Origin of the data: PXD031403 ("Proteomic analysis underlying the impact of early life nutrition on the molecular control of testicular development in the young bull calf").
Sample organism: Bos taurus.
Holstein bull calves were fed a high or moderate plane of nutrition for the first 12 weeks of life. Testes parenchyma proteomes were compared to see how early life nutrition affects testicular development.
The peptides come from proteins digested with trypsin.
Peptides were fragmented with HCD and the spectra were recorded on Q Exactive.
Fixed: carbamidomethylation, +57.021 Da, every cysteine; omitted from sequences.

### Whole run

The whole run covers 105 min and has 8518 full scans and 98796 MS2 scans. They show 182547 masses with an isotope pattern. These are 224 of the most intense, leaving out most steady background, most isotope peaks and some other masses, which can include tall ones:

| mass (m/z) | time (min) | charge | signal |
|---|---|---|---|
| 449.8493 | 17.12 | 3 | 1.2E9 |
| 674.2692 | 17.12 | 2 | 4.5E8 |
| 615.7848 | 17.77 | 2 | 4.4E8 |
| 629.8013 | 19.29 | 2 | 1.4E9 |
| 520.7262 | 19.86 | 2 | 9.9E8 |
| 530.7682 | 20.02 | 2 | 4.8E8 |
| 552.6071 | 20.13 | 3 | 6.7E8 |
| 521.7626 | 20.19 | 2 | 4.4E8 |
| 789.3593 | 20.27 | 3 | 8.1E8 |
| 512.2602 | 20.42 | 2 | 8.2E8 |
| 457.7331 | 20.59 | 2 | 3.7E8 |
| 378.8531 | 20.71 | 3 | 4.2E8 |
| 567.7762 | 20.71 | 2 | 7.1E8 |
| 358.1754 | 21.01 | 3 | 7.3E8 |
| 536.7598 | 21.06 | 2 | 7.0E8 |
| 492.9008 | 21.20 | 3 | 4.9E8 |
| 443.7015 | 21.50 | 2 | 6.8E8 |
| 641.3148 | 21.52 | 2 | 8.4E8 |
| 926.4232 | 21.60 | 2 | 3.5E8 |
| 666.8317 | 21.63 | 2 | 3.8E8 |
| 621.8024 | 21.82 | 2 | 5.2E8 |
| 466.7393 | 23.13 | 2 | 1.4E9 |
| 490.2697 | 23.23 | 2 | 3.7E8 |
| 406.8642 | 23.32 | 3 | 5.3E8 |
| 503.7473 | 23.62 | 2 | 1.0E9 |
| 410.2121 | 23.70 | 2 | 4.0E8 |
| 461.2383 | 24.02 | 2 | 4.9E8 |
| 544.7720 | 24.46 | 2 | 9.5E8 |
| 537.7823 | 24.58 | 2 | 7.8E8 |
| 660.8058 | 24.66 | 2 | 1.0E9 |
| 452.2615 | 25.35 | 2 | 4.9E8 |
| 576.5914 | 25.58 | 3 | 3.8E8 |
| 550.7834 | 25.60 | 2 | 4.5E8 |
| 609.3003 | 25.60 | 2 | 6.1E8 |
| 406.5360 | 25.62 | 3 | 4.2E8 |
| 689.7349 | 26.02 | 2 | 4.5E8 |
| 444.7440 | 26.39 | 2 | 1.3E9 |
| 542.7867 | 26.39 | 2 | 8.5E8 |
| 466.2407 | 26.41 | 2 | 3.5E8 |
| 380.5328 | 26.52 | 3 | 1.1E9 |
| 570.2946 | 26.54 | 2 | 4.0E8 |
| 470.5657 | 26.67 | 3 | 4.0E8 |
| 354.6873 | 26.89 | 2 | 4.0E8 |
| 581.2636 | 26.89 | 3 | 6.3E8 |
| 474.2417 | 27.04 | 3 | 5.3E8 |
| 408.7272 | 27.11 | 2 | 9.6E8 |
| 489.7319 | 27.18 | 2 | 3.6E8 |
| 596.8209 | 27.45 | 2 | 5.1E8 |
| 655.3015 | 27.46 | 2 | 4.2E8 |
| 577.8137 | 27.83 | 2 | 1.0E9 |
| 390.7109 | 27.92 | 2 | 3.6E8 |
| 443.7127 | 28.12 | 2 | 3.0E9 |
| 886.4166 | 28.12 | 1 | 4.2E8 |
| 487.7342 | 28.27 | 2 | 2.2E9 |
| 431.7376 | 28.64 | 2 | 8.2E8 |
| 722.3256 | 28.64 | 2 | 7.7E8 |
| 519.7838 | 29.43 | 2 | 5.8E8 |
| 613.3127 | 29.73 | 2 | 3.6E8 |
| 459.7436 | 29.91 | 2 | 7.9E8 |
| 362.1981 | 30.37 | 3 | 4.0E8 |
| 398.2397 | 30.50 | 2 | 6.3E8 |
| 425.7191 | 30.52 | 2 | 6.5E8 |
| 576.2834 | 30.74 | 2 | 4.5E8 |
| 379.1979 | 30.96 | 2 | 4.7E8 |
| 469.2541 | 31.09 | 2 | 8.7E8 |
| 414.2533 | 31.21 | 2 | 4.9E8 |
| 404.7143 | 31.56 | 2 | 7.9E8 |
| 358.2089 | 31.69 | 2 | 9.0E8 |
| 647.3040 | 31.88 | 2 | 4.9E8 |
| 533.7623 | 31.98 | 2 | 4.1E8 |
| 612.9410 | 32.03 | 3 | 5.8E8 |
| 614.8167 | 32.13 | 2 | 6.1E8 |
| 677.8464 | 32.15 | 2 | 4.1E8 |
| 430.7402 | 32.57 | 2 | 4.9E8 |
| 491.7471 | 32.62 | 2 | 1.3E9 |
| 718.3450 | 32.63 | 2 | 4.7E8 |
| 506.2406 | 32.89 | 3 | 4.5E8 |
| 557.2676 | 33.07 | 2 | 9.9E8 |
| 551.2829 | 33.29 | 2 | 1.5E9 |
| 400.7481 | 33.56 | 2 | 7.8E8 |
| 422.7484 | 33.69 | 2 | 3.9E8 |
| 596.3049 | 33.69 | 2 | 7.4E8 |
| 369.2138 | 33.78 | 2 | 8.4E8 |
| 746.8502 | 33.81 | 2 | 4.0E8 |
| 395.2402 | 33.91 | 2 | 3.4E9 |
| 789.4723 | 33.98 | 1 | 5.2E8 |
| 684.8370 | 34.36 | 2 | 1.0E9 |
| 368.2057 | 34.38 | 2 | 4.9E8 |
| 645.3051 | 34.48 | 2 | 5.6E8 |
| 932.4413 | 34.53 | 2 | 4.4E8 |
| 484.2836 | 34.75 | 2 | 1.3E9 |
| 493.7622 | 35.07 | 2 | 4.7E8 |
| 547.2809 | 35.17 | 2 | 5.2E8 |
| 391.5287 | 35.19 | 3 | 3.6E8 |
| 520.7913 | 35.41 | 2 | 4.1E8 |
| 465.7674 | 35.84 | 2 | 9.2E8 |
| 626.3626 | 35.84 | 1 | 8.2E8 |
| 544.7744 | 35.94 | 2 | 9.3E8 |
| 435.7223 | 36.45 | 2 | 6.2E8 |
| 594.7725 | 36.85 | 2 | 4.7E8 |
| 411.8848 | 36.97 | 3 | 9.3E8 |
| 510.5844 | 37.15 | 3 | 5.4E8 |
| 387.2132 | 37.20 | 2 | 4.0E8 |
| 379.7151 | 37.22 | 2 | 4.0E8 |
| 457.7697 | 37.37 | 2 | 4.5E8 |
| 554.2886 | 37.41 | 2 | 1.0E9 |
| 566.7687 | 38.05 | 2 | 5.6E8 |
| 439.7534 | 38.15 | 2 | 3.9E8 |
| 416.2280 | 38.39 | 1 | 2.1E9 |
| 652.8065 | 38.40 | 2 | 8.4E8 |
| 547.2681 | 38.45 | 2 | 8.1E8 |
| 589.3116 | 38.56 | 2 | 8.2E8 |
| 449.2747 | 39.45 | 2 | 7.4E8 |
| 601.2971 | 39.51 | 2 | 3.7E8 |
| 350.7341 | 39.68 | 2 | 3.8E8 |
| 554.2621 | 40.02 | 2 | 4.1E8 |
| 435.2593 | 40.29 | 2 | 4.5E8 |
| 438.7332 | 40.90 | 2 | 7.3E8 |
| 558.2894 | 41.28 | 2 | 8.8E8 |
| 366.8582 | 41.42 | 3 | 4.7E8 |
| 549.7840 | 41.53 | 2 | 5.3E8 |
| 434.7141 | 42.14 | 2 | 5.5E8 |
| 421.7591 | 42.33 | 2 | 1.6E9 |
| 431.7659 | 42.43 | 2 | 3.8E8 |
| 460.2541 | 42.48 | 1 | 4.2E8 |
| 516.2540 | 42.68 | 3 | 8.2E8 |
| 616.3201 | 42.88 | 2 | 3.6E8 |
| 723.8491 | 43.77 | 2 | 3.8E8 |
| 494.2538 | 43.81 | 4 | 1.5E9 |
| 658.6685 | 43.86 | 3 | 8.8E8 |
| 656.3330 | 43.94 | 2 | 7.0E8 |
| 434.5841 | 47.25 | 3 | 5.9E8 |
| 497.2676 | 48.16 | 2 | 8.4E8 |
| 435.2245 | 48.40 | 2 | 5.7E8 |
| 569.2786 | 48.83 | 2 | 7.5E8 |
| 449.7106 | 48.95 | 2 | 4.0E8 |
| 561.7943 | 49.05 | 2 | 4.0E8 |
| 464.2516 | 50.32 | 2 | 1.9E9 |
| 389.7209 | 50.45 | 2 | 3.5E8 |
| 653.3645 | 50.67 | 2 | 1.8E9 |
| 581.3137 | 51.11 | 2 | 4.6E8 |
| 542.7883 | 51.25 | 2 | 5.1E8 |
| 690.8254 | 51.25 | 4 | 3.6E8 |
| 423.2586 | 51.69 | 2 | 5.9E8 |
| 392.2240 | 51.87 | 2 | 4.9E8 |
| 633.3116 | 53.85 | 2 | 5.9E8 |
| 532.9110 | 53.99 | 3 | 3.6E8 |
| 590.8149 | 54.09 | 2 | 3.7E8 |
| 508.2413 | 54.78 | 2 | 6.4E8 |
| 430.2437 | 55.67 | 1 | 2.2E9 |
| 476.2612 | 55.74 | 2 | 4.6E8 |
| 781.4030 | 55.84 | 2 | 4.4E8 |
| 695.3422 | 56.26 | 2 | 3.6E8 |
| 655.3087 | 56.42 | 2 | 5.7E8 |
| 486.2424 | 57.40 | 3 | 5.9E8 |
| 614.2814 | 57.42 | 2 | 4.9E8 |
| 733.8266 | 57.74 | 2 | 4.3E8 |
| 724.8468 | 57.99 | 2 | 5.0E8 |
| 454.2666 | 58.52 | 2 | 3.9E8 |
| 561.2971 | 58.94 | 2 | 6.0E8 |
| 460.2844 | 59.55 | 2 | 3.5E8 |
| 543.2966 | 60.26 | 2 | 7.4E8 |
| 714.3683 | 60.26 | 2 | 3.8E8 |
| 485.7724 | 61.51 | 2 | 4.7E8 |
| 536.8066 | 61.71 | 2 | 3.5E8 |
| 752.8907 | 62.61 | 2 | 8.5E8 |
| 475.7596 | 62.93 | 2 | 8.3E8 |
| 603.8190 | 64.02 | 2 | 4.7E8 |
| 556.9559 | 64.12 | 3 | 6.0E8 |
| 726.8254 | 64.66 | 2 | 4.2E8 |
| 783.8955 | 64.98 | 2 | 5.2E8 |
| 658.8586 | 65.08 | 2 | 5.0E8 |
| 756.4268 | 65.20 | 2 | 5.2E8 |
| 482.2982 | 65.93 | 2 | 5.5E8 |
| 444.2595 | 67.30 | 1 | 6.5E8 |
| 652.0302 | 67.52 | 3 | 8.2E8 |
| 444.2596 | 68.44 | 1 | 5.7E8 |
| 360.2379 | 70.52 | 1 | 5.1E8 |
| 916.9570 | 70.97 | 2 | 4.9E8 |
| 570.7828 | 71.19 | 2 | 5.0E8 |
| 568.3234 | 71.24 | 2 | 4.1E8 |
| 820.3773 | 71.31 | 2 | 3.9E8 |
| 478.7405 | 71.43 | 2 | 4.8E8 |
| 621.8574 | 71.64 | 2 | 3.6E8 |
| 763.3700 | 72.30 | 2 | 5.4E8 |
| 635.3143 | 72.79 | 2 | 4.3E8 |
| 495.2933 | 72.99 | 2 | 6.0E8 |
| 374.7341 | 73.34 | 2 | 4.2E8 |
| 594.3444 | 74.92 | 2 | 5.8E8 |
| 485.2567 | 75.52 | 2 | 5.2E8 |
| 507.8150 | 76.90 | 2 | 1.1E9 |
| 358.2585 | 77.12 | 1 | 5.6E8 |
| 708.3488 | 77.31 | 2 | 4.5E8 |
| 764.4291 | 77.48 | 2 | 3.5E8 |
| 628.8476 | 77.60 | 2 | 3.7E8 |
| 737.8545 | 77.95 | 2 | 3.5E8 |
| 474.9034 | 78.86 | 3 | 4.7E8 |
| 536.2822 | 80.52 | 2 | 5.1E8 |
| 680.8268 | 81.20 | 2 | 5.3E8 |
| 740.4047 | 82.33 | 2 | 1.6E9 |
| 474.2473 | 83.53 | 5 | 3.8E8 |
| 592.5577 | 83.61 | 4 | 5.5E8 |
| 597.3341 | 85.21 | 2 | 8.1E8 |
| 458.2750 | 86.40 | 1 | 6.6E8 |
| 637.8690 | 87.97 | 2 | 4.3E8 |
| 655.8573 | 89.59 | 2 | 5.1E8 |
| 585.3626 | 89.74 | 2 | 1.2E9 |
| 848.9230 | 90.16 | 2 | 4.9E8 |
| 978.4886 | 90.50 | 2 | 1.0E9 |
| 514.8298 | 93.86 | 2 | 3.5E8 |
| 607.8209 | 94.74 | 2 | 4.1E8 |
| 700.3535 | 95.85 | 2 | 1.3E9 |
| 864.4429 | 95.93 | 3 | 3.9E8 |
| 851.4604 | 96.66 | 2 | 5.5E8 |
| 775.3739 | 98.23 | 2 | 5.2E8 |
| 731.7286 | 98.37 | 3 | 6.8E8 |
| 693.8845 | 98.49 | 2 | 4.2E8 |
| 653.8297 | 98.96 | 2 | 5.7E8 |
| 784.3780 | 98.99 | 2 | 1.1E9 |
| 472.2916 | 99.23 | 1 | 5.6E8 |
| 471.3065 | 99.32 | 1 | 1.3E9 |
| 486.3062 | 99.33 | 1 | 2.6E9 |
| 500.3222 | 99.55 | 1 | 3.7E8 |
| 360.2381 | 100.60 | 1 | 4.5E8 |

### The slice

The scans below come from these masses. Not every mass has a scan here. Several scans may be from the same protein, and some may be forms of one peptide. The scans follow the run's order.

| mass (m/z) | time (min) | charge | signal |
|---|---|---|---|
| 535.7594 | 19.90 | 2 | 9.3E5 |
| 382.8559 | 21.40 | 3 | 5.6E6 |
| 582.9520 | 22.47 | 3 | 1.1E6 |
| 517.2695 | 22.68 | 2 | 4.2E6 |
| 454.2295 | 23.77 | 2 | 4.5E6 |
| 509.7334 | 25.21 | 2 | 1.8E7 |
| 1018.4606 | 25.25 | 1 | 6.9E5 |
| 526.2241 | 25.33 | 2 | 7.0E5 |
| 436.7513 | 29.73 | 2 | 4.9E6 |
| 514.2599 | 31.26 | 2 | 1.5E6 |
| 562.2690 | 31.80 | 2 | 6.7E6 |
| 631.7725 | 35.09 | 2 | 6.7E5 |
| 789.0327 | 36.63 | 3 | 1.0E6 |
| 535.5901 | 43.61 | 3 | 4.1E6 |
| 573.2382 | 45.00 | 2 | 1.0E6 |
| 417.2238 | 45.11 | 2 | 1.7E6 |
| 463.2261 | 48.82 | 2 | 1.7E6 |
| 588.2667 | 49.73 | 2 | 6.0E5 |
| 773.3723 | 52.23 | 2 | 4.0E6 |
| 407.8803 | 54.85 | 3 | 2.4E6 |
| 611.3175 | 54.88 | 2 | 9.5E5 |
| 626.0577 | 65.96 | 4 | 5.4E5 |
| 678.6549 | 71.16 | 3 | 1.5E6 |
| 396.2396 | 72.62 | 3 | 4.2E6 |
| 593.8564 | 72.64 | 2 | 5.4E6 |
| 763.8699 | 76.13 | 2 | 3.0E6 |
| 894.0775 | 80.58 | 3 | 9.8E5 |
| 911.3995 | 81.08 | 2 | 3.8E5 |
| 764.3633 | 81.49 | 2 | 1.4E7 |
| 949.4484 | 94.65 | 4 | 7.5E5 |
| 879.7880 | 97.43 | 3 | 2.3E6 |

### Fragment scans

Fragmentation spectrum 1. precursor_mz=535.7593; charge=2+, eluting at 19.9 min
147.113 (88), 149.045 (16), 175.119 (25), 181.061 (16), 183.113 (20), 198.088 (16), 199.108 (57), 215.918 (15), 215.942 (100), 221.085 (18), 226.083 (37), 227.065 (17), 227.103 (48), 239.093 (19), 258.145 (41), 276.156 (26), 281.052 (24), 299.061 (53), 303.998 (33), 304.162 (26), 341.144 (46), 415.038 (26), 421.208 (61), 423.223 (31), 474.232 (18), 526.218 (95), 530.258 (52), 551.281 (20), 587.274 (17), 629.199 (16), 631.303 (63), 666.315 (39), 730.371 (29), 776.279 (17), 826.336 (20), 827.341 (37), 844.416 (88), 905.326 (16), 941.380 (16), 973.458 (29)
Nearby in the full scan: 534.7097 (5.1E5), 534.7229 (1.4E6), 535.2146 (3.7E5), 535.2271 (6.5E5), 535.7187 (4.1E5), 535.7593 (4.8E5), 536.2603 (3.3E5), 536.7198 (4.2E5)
Ion assignments: 175.119 -> y1 | 304.162 -> y2 | 530.258 -> y4 | 631.303 -> y5 | 730.371 -> y6 | 844.416 -> y7 | 973.458 -> y8 | 227.103 -> b2 | 341.144 -> b3 | 199.108 -> a2
Best hit: PENVTPEER (99%)
Source protein: Serpin A3-8 (SERPINA3-8, A6QPQ2)

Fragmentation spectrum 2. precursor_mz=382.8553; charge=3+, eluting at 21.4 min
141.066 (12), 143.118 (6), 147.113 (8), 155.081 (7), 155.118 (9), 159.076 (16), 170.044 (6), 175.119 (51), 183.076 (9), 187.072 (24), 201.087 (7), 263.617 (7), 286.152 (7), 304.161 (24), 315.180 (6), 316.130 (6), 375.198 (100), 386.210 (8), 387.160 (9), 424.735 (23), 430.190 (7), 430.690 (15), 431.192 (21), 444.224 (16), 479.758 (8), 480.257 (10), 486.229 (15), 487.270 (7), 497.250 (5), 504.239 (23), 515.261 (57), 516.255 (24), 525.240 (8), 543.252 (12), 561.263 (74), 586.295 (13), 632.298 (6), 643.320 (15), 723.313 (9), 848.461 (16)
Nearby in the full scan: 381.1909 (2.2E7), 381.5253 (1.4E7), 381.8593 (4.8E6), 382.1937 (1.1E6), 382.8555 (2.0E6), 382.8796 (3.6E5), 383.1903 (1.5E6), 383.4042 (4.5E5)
Ion assignments: 175.119 -> y1 | 304.161 -> y2 | 375.198 -> y3 | 504.239 -> y4 | 561.263 -> y5 | 632.298 -> y6 | 315.180 -> b2 | 444.224 -> b3 | 515.261 -> b4 | 586.295 -> b5 | 643.320 -> b6 | 286.152 -> y2-H2O | 486.229 -> y4-H2O | 543.252 -> y5-H2O | 497.250 -> b4-H2O | 487.270 -> a4 | 159.076 -> int GE-CO | 183.076 -> int EA-H2O | 187.072 -> int GE | 201.087 -> int EA | 316.130 -> int WE
Best hit: KWEAAGEAER (99%)
Source protein: MHC class I molecule (D18.3, Q95395)

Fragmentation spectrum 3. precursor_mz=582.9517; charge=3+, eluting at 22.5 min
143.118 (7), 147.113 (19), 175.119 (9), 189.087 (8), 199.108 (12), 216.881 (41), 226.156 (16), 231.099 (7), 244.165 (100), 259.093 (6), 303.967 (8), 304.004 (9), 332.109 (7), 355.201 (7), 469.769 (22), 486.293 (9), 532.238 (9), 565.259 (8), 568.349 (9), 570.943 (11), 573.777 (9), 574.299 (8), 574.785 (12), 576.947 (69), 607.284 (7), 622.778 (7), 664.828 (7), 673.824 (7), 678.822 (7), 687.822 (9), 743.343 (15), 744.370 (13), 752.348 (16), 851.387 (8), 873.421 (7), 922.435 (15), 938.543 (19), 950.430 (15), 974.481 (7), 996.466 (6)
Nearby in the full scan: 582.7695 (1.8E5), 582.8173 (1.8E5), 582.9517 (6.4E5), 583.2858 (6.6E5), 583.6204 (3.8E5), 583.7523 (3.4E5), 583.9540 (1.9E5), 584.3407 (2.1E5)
Ion assignments: 147.113 -> y1 | 244.165 -> y2 | 486.293 -> y4 | 744.370 -> y6 | 873.421 -> y7 | 231.099 -> b2 | 687.822 -> b11++ | 752.348 -> b12++ | 226.156 -> y2-H2O | 355.201 -> y3-H2O | 678.822 -> b11-H2O++ | 743.343 -> b12-H2O++ | 576.947 -> parent-H2O+++ | 259.093 -> int EE
Best hit: ETERKETEEELEPK (99%)
Source protein: Nucleotide exchange factor SIL1 (SIL1, Q32KV6)

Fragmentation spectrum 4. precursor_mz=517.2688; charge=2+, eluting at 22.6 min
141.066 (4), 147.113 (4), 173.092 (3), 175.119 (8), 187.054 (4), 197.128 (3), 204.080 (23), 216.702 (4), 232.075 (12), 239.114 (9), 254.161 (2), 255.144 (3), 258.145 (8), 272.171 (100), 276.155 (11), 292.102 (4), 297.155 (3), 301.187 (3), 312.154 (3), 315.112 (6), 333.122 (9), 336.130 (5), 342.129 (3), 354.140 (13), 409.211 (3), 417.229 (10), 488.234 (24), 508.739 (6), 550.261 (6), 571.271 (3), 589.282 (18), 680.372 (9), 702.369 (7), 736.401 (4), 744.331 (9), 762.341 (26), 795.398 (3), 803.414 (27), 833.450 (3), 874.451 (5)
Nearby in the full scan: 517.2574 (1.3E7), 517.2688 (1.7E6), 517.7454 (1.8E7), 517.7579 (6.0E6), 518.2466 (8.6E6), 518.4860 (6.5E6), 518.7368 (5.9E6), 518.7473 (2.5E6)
Ion assignments: 147.113 -> y1 | 736.401 -> y6 | 833.450 -> y7 | 417.229 -> y7++ | 258.145 -> y2-NH3 | 173.092 -> a2
Best hit: EAPAQVYQK (90%)
Source protein: Centrosomal protein of 170 kDa (CEP170, A0A3Q1MBV9)
Further peaks fit a co-eluting peptide: HTDPVPDPR (2+), giving 175.119 -> y1 | 239.114 -> b2 | 272.171 -> y2 | 354.140 -> b3 | 550.261 -> b5 | 680.372 -> y6 | 762.341 -> b7 | 795.398 -> y7

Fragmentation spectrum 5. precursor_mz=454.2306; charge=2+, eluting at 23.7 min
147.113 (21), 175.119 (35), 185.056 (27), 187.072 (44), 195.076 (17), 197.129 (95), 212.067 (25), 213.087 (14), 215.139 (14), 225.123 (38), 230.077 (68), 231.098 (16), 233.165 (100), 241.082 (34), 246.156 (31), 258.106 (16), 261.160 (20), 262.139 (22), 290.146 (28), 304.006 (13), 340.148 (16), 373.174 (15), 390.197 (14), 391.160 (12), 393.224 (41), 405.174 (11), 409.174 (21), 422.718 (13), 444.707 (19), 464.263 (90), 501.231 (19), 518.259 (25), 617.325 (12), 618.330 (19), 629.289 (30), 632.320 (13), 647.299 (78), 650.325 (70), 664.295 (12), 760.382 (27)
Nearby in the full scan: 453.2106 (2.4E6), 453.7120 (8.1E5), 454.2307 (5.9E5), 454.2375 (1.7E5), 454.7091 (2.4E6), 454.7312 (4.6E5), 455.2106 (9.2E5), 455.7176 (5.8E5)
Ion assignments: 147.113 -> y1 | 390.197 -> y3 | 261.160 -> b2 | 518.259 -> b4 | 647.299 -> b5 | 373.174 -> y3-NH3 | 501.231 -> b4-NH3 | 629.289 -> b5-H2O | 233.165 -> a2 | 405.174 -> int FQE
Best hit: LFQEENK (65%); FLEVDER (10%); other (25%)
The evidence is split between these peptides.
Source protein: Protein chibby homolog 2 (CBY2, A6QQS3), if the peptide is right

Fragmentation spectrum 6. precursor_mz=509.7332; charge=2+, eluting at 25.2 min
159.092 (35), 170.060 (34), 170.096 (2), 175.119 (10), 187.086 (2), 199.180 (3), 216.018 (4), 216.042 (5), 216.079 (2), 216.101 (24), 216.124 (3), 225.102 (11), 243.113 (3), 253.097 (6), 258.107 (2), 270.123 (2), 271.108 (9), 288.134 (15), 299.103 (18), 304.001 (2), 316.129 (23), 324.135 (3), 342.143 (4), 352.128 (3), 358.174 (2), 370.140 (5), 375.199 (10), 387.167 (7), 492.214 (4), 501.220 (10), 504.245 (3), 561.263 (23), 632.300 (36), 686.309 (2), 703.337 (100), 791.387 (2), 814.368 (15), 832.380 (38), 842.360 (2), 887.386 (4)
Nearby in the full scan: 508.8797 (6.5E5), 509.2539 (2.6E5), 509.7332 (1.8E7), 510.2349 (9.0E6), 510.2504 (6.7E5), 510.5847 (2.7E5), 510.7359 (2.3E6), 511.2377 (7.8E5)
Against scan 2, this peptide measures about 128.09 Da lighter. Shared peaks include that scan's y1, y3, y4, y5 and y6. Shifted by that mass: that scan's b3 to 316.129 (b2 here), b4 to 387.167 (b3 here).
Ion assignments: 175.119 -> y1 | 375.199 -> y3 | 504.245 -> y4 | 561.263 -> y5 | 632.300 -> y6 | 703.337 -> y7 | 832.380 -> y8 | 316.129 -> b2 | 387.167 -> b3 | 358.174 -> y3-NH3 | 686.309 -> y7-NH3 | 814.368 -> y8-H2O | 288.134 -> a2 | 501.220 -> parent-NH3++ | 258.107 -> int AGE | 159.092 -> imm W
Best hit: WEAAGEAER (99%)
Source protein: MHC class I molecule (D18.3, Q95395)

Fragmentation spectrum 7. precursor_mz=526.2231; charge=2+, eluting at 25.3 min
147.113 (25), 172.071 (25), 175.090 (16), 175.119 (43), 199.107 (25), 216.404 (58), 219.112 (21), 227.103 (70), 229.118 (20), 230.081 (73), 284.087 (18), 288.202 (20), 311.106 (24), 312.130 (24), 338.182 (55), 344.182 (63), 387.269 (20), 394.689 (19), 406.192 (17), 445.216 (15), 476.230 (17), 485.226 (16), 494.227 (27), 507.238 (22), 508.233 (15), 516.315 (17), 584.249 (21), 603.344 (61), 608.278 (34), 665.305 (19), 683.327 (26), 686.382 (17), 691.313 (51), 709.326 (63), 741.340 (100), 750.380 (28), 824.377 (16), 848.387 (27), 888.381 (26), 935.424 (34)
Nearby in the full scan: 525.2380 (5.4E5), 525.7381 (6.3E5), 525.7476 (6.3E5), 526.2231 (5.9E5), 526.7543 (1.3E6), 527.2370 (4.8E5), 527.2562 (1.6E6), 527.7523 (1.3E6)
Ion assignments: 147.113 -> y1 | 406.192 -> y4 | 507.238 -> y5 | 741.340 -> y7 | 888.381 -> y8 | 311.106 -> b2 | 824.377 -> y8-CH4SO | 494.227 -> parent-CH4SO++
Best hit: YM[Oxidation]SFTSGDK (99%)
Source protein: Serine/threonine-protein kinase PAK 3 (PAK3, A0A3Q1LSY0)
Further peaks fit a co-eluting peptide: SSHPAQTPEV (2+), giving 312.130 -> b3 | 344.182 -> y3 | 608.278 -> b6 | 709.326 -> b7 | 935.424 -> b9

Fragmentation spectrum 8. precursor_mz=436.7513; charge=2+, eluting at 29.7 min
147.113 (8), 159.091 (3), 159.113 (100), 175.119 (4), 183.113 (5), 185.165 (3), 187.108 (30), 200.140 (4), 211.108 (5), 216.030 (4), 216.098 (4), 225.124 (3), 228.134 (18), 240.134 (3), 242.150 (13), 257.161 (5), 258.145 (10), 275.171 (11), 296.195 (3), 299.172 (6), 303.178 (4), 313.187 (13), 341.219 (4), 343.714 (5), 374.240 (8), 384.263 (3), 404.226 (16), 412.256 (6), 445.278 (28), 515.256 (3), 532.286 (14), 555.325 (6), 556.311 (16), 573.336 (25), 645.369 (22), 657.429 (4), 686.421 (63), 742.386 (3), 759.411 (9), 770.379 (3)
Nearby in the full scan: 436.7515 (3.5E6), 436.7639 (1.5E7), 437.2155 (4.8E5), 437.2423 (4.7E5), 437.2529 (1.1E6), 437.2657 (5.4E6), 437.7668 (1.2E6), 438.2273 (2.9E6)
Ion assignments: 175.119 -> y1 | 303.178 -> y3 | 404.226 -> y4 | 532.286 -> y5 | 645.369 -> y6 | 759.411 -> y7 | 228.134 -> b2 | 341.219 -> b3 | 515.256 -> y5-NH3 | 742.386 -> y7-NH3 | 211.108 -> b2-NH3 | 200.140 -> a2
Best hit: LNLQTGAR (99%)
Source protein: Nucleotide exchange factor SIL1 (SIL1, Q32KV6)
Further peaks fit a co-eluting peptide: SVIQAVQK (2+), giving 147.113 -> y1 | 187.108 -> b2 | 275.171 -> y2 | 374.240 -> y3 | 445.278 -> y4 | 573.336 -> y5 | 686.421 -> y6

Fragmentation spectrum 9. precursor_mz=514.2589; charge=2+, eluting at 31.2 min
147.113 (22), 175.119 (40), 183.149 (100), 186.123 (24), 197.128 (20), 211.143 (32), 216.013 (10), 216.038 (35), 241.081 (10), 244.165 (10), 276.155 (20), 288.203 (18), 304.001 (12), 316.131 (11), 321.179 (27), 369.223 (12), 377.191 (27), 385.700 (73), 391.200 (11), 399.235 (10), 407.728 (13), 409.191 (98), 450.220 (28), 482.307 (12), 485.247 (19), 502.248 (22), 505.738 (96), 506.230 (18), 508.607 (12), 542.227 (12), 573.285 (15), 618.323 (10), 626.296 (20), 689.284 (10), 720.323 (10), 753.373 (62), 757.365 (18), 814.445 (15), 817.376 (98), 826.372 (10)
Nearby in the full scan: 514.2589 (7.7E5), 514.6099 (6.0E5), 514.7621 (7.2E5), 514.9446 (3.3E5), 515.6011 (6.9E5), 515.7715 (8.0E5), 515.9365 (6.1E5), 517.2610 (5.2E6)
Ion assignments: 147.113 -> y1 | 276.155 -> y2 | 502.248 -> y4 | 573.285 -> y5 | 720.323 -> y6 | 817.376 -> y7 | 409.191 -> y7++ | 211.143 -> b2 | 753.373 -> y7-CH4SO | 377.191 -> y7-CH4SO++ | 183.149 -> a2 | 316.131 -> int PM[Oxidation]A | 542.227 -> int PM[Oxidation]APE
Best hit: PLPM[Oxidation]APEEK (98%)
Source protein: Serine/threonine-protein kinase PAK 3 (PAK3, A0A3Q1LSY0)

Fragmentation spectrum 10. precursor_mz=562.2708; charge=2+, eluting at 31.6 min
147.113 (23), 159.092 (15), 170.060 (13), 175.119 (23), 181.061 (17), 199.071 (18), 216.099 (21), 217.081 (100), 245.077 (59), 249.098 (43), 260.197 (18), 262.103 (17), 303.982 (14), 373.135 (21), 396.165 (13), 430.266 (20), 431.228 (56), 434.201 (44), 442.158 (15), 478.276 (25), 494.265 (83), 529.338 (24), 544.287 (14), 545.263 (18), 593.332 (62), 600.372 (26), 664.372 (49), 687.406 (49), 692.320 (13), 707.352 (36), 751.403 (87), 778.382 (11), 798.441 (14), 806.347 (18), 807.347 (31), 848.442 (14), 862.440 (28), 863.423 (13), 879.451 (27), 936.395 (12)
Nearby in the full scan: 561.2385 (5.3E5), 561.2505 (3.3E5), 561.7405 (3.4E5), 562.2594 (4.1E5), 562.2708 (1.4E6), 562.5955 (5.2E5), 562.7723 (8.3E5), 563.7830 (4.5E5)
Ion assignments: 147.113 -> y1 | 260.197 -> y2 | 494.265 -> y4 | 593.332 -> y5 | 664.372 -> y6 | 751.403 -> y7 | 245.077 -> b2 | 373.135 -> b3 | 430.266 -> y4-CH4SO | 529.338 -> y5-CH4SO | 600.372 -> y6-CH4SO | 687.406 -> y7-CH4SO | 862.440 -> y8-NH3 | 431.228 -> y8-H2O++ | 442.158 -> b4-H2O | 217.081 -> a2 | 216.099 -> int QS
Best hit: DEQSAVSM[Oxidation]LK (99%)
Source protein: Spectrin beta chain (SPTBN1, A0A3Q1MXU7)
Further peaks fit a co-eluting peptide: HTGPNSPDTANDGFVR (3+), giving 175.119 -> y1 | 478.276 -> y4 | 707.352 -> y6 | 778.382 -> y7 | 806.347 -> b8

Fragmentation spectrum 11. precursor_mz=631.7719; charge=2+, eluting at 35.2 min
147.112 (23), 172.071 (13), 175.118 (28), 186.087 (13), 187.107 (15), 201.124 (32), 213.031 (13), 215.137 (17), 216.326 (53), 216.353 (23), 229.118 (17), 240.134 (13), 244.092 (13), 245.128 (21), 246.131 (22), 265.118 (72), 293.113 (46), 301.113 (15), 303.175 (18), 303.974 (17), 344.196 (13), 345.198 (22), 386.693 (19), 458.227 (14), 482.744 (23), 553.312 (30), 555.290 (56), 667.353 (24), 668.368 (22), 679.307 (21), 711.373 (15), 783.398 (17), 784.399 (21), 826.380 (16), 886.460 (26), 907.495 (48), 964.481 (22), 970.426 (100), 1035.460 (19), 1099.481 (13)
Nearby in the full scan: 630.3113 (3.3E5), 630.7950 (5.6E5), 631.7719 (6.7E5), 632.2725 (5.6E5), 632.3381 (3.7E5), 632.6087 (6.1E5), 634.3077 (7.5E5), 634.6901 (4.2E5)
Ion assignments: 147.112 -> y1 | 679.307 -> y6 | 826.380 -> y7 | 970.426 -> y9 | 1099.481 -> y10 | 293.113 -> b2 | 265.118 -> a2
Best hit: YEGSFMQGSEK (99%)
Source protein: Complement component C6 (C6, Q29RU4)

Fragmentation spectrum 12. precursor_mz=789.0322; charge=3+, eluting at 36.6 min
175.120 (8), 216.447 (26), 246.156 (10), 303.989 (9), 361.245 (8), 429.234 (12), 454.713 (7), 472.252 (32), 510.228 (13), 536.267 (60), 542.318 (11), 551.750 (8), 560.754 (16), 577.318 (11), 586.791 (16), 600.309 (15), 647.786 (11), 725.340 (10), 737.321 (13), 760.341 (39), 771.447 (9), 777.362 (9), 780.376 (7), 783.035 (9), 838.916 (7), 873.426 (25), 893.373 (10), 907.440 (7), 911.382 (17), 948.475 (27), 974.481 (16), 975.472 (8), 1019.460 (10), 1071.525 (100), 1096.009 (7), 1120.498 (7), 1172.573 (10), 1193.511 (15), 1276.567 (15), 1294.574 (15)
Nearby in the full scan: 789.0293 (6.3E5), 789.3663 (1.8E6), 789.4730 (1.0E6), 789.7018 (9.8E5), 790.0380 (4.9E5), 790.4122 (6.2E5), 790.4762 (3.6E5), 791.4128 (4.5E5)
Ion assignments: 175.120 -> y1 | 246.156 -> y2 | 472.252 -> y4 | 600.309 -> y5 | 760.341 -> y6 | 873.426 -> y7 | 974.481 -> y8 | 1071.525 -> y9 | 536.267 -> y9++ | 1172.573 -> y10 | 586.791 -> y10++ | 737.321 -> b7 | 911.382 -> b9 | 1193.511 -> b12 | 1294.574 -> b13 | 647.786 -> b13++ | 893.373 -> b9-H2O | 1276.567 -> b13-H2O | 783.035 -> parent-H2O+++
Best hit: SSPVNDHSSPGQTPTLCQPEAR (99%)
Source protein: Centrosomal protein of 170 kDa (CEP170, A0A3Q1MBV9)

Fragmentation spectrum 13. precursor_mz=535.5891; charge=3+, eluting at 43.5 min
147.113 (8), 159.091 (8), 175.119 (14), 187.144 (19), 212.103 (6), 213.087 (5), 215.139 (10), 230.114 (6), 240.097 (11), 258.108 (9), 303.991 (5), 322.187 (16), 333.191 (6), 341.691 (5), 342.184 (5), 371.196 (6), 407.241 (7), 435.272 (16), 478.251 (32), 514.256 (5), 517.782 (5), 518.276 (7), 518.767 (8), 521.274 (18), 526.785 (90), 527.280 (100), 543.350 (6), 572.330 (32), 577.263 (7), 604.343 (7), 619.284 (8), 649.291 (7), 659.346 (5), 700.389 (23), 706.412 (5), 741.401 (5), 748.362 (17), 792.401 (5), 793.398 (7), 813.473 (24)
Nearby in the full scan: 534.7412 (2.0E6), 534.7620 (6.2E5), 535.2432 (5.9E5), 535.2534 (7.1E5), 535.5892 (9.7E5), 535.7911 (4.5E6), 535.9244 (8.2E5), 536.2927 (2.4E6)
Ion assignments: 175.119 -> y1 | 333.191 -> y3 | 604.343 -> y6 | 741.401 -> y7 | 514.256 -> parent-CH4SO+++
Best hit: MAASNM[Oxidation]ELHALSTGR (70%); M[Oxidation]AASNMELHALSTGR (20%)
Localization is not certain.
Source protein: Proteasome subunit beta type-10 (PSMB10, Q3T0T1)

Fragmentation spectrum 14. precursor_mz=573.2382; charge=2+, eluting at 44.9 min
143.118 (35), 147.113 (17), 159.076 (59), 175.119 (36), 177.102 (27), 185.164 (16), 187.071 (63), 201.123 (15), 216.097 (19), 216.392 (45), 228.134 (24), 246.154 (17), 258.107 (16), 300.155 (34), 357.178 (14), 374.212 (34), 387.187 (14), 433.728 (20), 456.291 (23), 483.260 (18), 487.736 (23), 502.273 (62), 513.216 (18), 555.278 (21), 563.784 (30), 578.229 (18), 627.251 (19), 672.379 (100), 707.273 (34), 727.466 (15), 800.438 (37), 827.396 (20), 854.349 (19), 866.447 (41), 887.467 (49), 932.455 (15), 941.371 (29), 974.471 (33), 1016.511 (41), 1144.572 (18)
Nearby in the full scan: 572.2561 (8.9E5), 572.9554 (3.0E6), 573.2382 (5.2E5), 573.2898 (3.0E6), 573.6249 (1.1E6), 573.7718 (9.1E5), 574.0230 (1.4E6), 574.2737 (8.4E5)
Ion assignments: 175.119 -> y1 | 578.229 -> y4 | 707.273 -> y5 | 854.349 -> y6 | 941.371 -> y7 | 177.102 -> a2
Best hit: GFSFENCER (90%)
Source protein: Proteasome subunit beta type-10 (PSMB10, Q3T0T1)
Further peaks fit a co-eluting peptide: DALSSVQESQVAQQAR (3+), giving 187.071 -> b2 | 246.154 -> y2 | 300.155 -> b3 | 374.212 -> y3 | 387.187 -> b4 | 502.273 -> y4 | 672.379 -> y6 | 800.438 -> y7 | 887.467 -> y8 | 1016.511 -> y9

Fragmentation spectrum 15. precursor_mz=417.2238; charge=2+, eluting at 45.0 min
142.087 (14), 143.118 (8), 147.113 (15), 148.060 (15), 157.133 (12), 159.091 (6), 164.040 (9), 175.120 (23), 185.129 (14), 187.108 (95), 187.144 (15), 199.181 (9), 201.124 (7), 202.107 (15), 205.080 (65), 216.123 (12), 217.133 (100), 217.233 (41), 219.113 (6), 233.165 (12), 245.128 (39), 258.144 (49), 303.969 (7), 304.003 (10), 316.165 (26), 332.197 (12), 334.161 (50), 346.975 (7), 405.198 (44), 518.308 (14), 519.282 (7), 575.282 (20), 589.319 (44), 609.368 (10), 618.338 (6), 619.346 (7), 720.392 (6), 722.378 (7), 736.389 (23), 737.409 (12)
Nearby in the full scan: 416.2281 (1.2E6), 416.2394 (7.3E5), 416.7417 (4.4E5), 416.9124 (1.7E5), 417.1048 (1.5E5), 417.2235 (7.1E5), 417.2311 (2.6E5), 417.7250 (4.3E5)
Ion assignments: no ion series assigned
Best hit: no peptide assigned

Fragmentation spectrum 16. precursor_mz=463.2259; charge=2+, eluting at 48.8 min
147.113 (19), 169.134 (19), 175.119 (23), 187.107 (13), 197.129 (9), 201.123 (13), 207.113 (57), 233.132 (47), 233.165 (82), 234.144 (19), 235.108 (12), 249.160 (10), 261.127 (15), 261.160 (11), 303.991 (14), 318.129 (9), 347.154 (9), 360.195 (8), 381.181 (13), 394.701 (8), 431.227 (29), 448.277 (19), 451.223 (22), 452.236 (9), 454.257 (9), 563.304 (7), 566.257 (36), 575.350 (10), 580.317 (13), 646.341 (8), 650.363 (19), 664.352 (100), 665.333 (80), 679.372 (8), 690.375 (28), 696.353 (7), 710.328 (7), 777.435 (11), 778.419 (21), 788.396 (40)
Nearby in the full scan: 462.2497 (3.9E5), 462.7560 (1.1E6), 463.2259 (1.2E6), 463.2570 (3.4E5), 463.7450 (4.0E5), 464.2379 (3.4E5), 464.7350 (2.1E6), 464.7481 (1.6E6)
Ion assignments: 175.119 -> y1 | 451.223 -> y3 | 566.257 -> y4 | 665.333 -> y5 | 778.419 -> y6 | 261.127 -> b2 | 360.195 -> b3 | 197.129 -> b2-CH4SO | 233.132 -> a2 | 431.227 -> parent-CH4SO++
Best hit: M[Oxidation]LVDFER (99%)
Source protein: Enoyl-[acyl-carrier-protein] reductase, mitochondrial (MECR, Q7YS70)
Further peaks fit a co-eluting peptide: FITDTLSK (2+), giving 147.113 -> y1 | 234.144 -> y2 | 261.160 -> b2 | 448.277 -> y4 | 563.304 -> y5 | 664.352 -> y6 | 777.435 -> y7

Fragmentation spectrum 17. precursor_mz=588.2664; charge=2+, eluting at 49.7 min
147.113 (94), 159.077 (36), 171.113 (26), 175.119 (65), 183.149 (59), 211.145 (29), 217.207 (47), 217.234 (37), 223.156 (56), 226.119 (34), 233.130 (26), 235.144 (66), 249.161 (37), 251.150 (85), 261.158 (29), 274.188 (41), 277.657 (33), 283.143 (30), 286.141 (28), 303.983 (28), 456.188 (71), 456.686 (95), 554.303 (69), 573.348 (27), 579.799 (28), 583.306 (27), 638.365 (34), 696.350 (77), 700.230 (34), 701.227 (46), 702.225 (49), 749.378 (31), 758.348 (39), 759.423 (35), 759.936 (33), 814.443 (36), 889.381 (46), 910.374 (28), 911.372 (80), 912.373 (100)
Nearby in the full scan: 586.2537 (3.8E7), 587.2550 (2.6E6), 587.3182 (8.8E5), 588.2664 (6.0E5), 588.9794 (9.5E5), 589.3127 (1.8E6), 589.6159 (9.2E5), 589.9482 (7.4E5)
Ion assignments: no ion series assigned
Best hit: no confident match

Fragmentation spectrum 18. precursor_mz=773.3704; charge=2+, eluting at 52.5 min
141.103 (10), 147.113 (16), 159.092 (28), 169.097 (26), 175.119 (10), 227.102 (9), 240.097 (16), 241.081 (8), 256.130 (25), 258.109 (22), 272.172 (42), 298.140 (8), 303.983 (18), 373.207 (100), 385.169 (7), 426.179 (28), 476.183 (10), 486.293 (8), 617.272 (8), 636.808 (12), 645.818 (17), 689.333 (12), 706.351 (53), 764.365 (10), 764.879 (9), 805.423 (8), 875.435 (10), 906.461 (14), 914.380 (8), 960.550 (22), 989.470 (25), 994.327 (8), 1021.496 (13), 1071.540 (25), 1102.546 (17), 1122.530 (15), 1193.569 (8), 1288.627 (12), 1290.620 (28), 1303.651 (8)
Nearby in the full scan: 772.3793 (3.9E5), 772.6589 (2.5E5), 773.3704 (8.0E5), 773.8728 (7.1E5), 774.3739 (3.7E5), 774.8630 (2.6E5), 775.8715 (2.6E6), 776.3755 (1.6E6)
Ion assignments: 147.113 -> y1 | 373.207 -> y3 | 486.293 -> y4 | 875.435 -> y7 | 989.470 -> y8 | 1102.546 -> y9 | 1288.627 -> y10 | 258.109 -> b2 | 240.097 -> b2-H2O | 241.081 -> b2-NH3 | 426.179 -> b3-H2O | 914.380 -> b7-H2O | 764.365 -> parent-H2O++ | 227.102 -> int PE | 159.092 -> imm W
Best hit: EQWLNNM[Oxidation]QIPEK (99%)
Source protein: Spectrin beta chain (SPTBN1, A0A3Q1MXU7)

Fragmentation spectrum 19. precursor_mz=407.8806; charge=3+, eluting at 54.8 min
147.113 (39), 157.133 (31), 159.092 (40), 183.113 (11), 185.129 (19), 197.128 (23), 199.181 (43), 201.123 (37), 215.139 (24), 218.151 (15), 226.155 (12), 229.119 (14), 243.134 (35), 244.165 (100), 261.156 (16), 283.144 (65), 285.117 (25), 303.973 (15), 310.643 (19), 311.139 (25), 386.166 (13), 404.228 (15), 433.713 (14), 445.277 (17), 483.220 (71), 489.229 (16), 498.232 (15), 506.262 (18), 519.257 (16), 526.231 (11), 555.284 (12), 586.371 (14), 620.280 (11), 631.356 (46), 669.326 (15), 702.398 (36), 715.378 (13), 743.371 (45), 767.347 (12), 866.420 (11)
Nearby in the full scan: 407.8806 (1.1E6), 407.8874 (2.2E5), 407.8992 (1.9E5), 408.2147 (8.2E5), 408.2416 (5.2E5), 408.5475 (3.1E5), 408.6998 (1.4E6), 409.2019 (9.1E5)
Ion assignments: 285.117 -> y2 | 386.166 -> y3 | 483.220 -> y4 | 620.280 -> y5 | 310.643 -> y5++ | 767.347 -> y6 | 866.420 -> y7 | 433.713 -> y7++ | 498.232 -> y8++ | 489.229 -> y8-H2O++ | 199.181 -> a2
Best hit: ILEVFHPTHE (99%)
Source protein: Nucleotide exchange factor SIL1 (SIL1, Q32KV6)

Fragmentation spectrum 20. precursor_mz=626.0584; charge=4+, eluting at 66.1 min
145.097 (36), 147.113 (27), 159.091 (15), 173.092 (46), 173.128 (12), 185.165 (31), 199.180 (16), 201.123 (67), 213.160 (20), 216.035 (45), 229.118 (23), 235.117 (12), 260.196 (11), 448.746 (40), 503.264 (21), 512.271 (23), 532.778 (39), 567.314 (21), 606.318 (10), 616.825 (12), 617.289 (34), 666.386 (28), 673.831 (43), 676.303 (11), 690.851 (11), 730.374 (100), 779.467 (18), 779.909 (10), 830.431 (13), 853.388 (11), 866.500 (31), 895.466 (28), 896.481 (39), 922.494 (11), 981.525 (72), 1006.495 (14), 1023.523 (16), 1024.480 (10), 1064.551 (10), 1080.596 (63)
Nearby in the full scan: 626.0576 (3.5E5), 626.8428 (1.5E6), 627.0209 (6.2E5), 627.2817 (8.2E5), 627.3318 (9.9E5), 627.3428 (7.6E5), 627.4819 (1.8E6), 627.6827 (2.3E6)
Ion assignments: 830.431 -> y7 | 1064.551 -> y9 | 532.778 -> y9++ | 779.909 -> y14-NH3++
Best hit: SAM[Oxidation]AHDPISPVLSDPHLDAVEQR (60%); other (40%)
Source protein: FAM20B glycosaminoglycan xylosylkinase (FAM20B, F6RNG7), if the peptide is right
Further peaks fit a co-eluting peptide: TAVDSLVAYSVK (2+), giving 147.113 -> y1 | 173.092 -> b2 | 567.314 -> y5 | 666.386 -> y6 | 779.467 -> y7 | 866.500 -> y8 | 981.525 -> y9 | 1080.596 -> y10

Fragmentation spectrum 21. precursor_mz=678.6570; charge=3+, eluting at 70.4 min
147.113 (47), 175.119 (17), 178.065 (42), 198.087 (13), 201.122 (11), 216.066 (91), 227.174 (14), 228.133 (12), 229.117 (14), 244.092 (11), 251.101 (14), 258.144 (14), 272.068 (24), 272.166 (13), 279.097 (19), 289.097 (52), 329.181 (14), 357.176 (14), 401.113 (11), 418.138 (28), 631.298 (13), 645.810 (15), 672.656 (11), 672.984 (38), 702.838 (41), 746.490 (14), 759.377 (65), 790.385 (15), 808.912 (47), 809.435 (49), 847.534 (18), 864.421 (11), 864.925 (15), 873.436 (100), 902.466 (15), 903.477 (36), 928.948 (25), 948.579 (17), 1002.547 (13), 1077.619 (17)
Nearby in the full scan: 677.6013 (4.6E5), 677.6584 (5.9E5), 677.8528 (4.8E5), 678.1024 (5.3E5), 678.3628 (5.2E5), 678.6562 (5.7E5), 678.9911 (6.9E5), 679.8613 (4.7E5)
Ion assignments: 147.113 -> y1 | 645.810 -> y10++ | 702.838 -> y11++ | 759.377 -> y12++ | 808.912 -> y13++ | 873.436 -> y14++ | 289.097 -> b2 | 418.138 -> b3 | 258.144 -> y2-H2O | 329.181 -> y3-H2O | 864.421 -> y14-H2O++ | 864.925 -> y14-NH3++ | 928.948 -> y15-NH3++ | 272.068 -> b2-NH3 | 401.113 -> b3-NH3 | 672.656 -> parent-H2O+++ | 672.984 -> parent-NH3+++ | 201.122 -> int EV-CO | 228.133 -> int IN | 229.117 -> int EV | 357.176 -> int QEV
Best hit: CQEVINWLDRNQMAEK (90%)
Source protein: Heat shock-related 70 kDa protein 2 (HSPA2, P34933)

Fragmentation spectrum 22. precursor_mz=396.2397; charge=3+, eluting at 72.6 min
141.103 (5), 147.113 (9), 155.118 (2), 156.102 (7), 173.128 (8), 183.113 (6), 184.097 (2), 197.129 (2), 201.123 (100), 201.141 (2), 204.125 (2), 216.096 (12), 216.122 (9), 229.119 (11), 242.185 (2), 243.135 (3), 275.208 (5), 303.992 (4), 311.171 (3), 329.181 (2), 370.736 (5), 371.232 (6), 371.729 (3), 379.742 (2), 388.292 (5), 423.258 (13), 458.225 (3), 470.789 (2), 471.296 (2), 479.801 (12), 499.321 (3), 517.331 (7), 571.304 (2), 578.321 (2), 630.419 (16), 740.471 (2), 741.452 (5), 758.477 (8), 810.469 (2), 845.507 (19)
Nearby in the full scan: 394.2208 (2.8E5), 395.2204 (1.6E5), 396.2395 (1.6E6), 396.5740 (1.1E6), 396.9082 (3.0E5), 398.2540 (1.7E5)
Ion assignments: 147.113 -> y1 | 275.208 -> y2 | 388.292 -> y3 | 517.331 -> y4 | 630.419 -> y5 | 758.477 -> y6 | 379.742 -> y6++ | 845.507 -> y7 | 423.258 -> y7++ | 479.801 -> y8++ | 229.119 -> b2 | 499.321 -> y4-H2O | 740.471 -> y6-H2O | 741.452 -> y6-NH3 | 370.736 -> y6-H2O++ | 371.232 -> y6-NH3++ | 201.123 -> a2 | 216.096 -> int SQ | 242.185 -> int IK | 243.135 -> int LE | 311.171 -> int LSQ-H2O | 329.181 -> int LSQ | 458.225 -> int SQLE
Best hit: DILSQLEIKK (99%)
Source protein: Serpin A3-8 (SERPINA3-8, A6QPQ2)

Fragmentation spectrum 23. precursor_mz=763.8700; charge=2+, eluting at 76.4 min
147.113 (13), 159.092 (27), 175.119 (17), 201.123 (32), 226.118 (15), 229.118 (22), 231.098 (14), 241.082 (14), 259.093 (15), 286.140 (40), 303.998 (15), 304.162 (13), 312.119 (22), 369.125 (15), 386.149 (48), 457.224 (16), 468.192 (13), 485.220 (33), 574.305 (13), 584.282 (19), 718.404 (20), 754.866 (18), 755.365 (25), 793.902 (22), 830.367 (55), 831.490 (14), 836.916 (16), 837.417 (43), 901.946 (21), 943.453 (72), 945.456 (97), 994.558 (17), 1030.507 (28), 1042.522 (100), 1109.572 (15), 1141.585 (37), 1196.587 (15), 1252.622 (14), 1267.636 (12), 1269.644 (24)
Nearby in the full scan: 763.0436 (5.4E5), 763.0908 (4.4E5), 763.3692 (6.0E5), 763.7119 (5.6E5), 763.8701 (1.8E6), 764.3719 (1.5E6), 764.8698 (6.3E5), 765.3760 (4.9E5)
Ion assignments: 175.119 -> y1 | 304.162 -> y2 | 830.367 -> y6 | 943.453 -> y7 | 1042.522 -> y8 | 1141.585 -> y9 | 1269.644 -> y10 | 386.149 -> b3 | 485.220 -> b4 | 584.282 -> b5 | 1252.622 -> y10-NH3 | 369.125 -> b3-NH3 | 468.192 -> b4-NH3 | 457.224 -> a4 | 754.866 -> parent-H2O++ | 755.365 -> parent-NH3++ | 201.123 -> int IS | 226.118 -> int PQ | 231.098 -> int EE-CO | 241.082 -> int EE-H2O | 259.093 -> int EE
Best hit: CPQVVISFYEER (99%)
Source protein: Chromobox 1 (CBX1, G5E6N7)

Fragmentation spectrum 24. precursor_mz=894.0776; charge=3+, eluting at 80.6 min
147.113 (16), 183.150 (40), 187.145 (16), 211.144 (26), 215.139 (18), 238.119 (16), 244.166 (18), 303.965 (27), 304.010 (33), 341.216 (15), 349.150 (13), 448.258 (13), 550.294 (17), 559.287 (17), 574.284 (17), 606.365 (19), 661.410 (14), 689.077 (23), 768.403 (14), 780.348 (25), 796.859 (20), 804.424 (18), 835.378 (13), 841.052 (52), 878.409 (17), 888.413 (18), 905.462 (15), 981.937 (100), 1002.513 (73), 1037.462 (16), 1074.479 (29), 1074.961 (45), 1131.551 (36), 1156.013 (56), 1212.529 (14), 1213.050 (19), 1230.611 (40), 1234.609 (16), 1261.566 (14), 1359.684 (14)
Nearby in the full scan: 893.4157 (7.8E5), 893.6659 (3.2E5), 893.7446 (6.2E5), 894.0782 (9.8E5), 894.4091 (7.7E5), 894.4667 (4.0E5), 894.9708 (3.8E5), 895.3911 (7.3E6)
Ion assignments: 147.113 -> y1 | 804.424 -> y6 | 796.859 -> y13++ | 981.937 -> y16++ | 1074.479 -> y18++ | 1156.013 -> y19++ | 1212.529 -> y20++ | 841.052 -> y21+++ | 1037.462 -> y17-NH3++ | 238.119 -> b3-H2O | 349.150 -> int YGQ | 559.287 -> int PLYGQ
Best hit: GTPLYGQPSWWGDDEADEQRPFK isolated at M+1 (90%)
Source protein: Centrosomal protein of 170 kDa (CEP170, A0A3Q1MBV9)

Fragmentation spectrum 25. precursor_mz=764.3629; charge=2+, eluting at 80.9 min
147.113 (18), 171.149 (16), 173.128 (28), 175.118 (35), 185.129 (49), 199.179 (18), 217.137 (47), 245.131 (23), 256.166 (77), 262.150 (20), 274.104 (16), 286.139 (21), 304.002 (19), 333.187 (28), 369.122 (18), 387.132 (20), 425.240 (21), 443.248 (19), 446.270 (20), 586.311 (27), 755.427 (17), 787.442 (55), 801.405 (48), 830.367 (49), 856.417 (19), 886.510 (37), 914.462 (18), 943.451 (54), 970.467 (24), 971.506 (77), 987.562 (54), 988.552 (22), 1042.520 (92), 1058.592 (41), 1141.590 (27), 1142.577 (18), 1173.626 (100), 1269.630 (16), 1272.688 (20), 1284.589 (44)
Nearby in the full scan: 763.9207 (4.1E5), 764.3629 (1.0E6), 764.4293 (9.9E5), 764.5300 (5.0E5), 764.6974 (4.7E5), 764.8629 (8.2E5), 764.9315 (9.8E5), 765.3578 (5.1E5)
Relative to scan 23, the neutral mass is about 0.99 Da heavier. The peaks in common include scan 23's y1, y6, y7, y8 and y9. Shifted by that mass: scan 23's b3 to 387.132.
Ion assignments: 175.118 -> y1 | 830.367 -> y6 | 943.451 -> y7 | 1042.520 -> y8 | 1141.590 -> y9 | 387.132 -> b3 | 369.122 -> b3-H2O | 425.240 -> int PQ[Deamidated]VV
Best hit: CPQ[Deamidated]VVISFYEER (75%); other (25%)
Source protein: Chromobox 1 (CBX1, G5E6N7), if the peptide is right

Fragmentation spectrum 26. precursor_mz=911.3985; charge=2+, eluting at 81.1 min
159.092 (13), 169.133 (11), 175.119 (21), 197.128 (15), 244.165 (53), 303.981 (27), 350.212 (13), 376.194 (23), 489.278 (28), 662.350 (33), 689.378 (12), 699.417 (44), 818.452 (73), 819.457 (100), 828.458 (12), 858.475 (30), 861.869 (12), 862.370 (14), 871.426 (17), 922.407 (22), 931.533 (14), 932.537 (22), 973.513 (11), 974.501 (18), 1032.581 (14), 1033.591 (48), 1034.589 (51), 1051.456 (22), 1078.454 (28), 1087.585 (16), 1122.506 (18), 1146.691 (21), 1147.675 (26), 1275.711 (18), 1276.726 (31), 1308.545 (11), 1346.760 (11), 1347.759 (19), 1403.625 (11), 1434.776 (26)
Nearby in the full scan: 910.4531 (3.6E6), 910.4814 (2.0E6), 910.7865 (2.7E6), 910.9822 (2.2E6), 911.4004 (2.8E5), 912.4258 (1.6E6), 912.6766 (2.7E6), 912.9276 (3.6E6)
Ion assignments: 175.119 -> y1 | 922.407 -> y7 | 1051.456 -> y8 | 1308.545 -> y10 | 861.869 -> y13++ | 197.128 -> b2 | 169.133 -> a2 | 159.092 -> imm W | 862.370 -> y13++ 13C
Best hit: VPWMEQEGPEYWDR (90%)
Source protein: MHC class I molecule (D18.3, Q95395)

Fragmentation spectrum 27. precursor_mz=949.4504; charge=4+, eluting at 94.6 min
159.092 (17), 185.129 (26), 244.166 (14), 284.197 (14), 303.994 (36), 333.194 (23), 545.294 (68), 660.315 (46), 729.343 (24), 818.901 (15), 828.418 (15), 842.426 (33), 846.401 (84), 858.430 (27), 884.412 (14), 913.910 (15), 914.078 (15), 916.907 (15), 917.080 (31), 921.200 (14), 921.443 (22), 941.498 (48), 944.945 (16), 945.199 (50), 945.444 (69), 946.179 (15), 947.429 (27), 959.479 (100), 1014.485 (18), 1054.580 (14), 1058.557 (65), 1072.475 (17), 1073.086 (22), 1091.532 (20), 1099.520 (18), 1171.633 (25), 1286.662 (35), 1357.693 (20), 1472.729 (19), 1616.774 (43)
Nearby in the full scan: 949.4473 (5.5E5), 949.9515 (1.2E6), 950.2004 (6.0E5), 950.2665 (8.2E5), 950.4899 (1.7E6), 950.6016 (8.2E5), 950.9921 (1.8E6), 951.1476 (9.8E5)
Ion assignments: 333.194 -> y2 | 1091.532 -> y10 | 921.443 -> y17++ | 1014.485 -> y19++ | 818.901 -> b15++ | 884.412 -> b16++ | 944.945 -> parent-H2O++++ | 945.199 -> parent-NH3++++ | 159.092 -> imm W | 945.444 -> parent-NH3++++ 13C
Best hit: DTGNIGQERVDTVNHMADELINSGHSDAATIAEWK (60%); other (40%)
Source protein: Spectrin beta chain (SPTBN1, A0A3Q1MXU7), if the peptide is right

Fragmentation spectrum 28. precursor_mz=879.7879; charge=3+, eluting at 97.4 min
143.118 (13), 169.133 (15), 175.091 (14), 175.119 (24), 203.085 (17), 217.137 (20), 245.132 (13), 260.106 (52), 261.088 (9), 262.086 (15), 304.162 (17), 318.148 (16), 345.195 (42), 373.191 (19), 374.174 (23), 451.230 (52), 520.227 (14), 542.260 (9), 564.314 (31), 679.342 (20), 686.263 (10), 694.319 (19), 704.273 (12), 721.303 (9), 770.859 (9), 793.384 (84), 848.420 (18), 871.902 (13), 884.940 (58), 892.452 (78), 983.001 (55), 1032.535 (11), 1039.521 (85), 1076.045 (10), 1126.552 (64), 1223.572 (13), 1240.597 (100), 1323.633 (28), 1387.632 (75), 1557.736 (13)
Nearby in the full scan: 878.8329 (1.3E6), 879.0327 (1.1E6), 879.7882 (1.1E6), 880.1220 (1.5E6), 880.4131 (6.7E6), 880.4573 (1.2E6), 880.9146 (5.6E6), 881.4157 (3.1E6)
Ion assignments: 175.119 -> y1 | 884.940 -> y16++ | 983.001 -> y18++ | 1032.535 -> y19++ | 1076.045 -> y20++ | 245.132 -> b2 | 374.174 -> b3 | 770.859 -> y14-H2O++ | 217.137 -> a2
Best hit: IMELSVPVPLEHDTDISESGISLR (90%)
Source protein: Centrosomal protein of 170 kDa (CEP170, A0A3Q1MBV9)

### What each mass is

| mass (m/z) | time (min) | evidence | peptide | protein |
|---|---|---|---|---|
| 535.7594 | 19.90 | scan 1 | PENVTPEER | SERPINA3-8 |
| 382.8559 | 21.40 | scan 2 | KWEAAGEAER | D18.3 |
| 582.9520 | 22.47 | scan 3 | ETERKETEEELEPK | SIL1 |
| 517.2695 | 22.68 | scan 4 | EAPAQVYQK | CEP170 |
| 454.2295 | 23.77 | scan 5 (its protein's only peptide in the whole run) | LFQEENK (uncertain) | CBY2, if the peptide is right (rests on one peptide) |
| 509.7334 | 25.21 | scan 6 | WEAAGEAER | D18.3 |
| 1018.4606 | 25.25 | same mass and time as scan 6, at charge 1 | WEAAGEAER | D18.3 |
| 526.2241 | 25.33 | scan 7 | YM[Oxidation]SFTSGDK | PAK3 |
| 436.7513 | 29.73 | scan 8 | LNLQTGAR | SIL1 |
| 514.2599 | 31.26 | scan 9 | PLPM[Oxidation]APEEK | PAK3 |
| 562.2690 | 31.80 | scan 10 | DEQSAVSM[Oxidation]LK | SPTBN1 |
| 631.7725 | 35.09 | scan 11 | YEGSFMQGSEK | C6 |
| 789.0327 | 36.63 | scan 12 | SSPVNDHSSPGQTPTLCQPEAR | CEP170 |
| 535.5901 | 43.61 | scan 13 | MAASNM[Oxidation]ELHALSTGR (site uncertain) | PSMB10 |
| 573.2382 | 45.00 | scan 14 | GFSFENCER | PSMB10 |
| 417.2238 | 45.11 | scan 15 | no label | - |
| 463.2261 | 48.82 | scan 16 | M[Oxidation]LVDFER | MECR |
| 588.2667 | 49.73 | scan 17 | no label | - |
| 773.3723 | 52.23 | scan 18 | EQWLNNM[Oxidation]QIPEK | SPTBN1 |
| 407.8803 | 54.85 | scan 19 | ILEVFHPTHE | SIL1 |
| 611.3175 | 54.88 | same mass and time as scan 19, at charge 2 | ILEVFHPTHE | SIL1 |
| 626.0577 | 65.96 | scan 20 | SAM[Oxidation]AHDPISPVLSDPHLDAVEQR (uncertain) | FAM20B, if the peptide is right |
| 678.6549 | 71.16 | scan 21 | CQEVINWLDRNQMAEK | HSPA2 |
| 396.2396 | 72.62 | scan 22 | DILSQLEIKK | SERPINA3-8 |
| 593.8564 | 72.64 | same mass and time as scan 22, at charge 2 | DILSQLEIKK | SERPINA3-8 |
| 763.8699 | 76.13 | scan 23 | CPQVVISFYEER | CBX1 |
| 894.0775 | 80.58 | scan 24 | GTPLYGQPSWWGDDEADEQRPFK isolated at M+1 | CEP170 |
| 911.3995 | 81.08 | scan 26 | VPWMEQEGPEYWDR | D18.3 |
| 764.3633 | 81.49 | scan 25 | CPQ[Deamidated]VVISFYEER (uncertain) | CBX1, if the peptide is right |
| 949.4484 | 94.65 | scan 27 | DTGNIGQERVDTVNHMADELINSGHSDAATIAEWK (uncertain) | SPTBN1, if the peptide is right |
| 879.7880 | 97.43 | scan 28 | IMELSVPVPLEHDTDISESGISLR | CEP170 |

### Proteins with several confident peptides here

- Scans 1 and 22: 2 peptides of Serpin A3-8 (SERPINA3-8, A6QPQ2). These scans cover residues 27-35 and 323-332 of its 418 residues.
- Scans 2, 6 and 26: 3 peptides of MHC class I molecule (D18.3, Q95395). These scans cover residues 73-86 and 170-179 of its 361 residues.
- Scans 3, 8 and 19: 3 peptides of Nucleotide exchange factor SIL1 (SIL1, Q32KV6). These scans cover residues 49-72 and 90-97 of its 462 residues.
- Scans 4, 12, 24 and 28: 4 peptides of Centrosomal protein of 170 kDa (CEP170, A0A3Q1MBV9). These scans cover residues 173-195, 665-688, 743-751 and 1584-1605 of its 1647 residues.
- Scans 7 and 9: 2 peptides of Serine/threonine-protein kinase PAK 3 (PAK3, A0A3Q1LSY0). These scans cover residues 34-42 and 173-181 of its 580 residues.
- Scans 10 and 18: 2 peptides of Spectrin beta chain (SPTBN1, A0A3Q1MXU7). These scans cover residues 869-880 and 1622-1631 of its 2363 residues. Scan 27 may belong here too.
- Scans 13 and 14: 2 peptides of Proteasome subunit beta type-10 (PSMB10, Q3T0T1). These scans cover residues 11-19 and 97-111 of its 273 residues.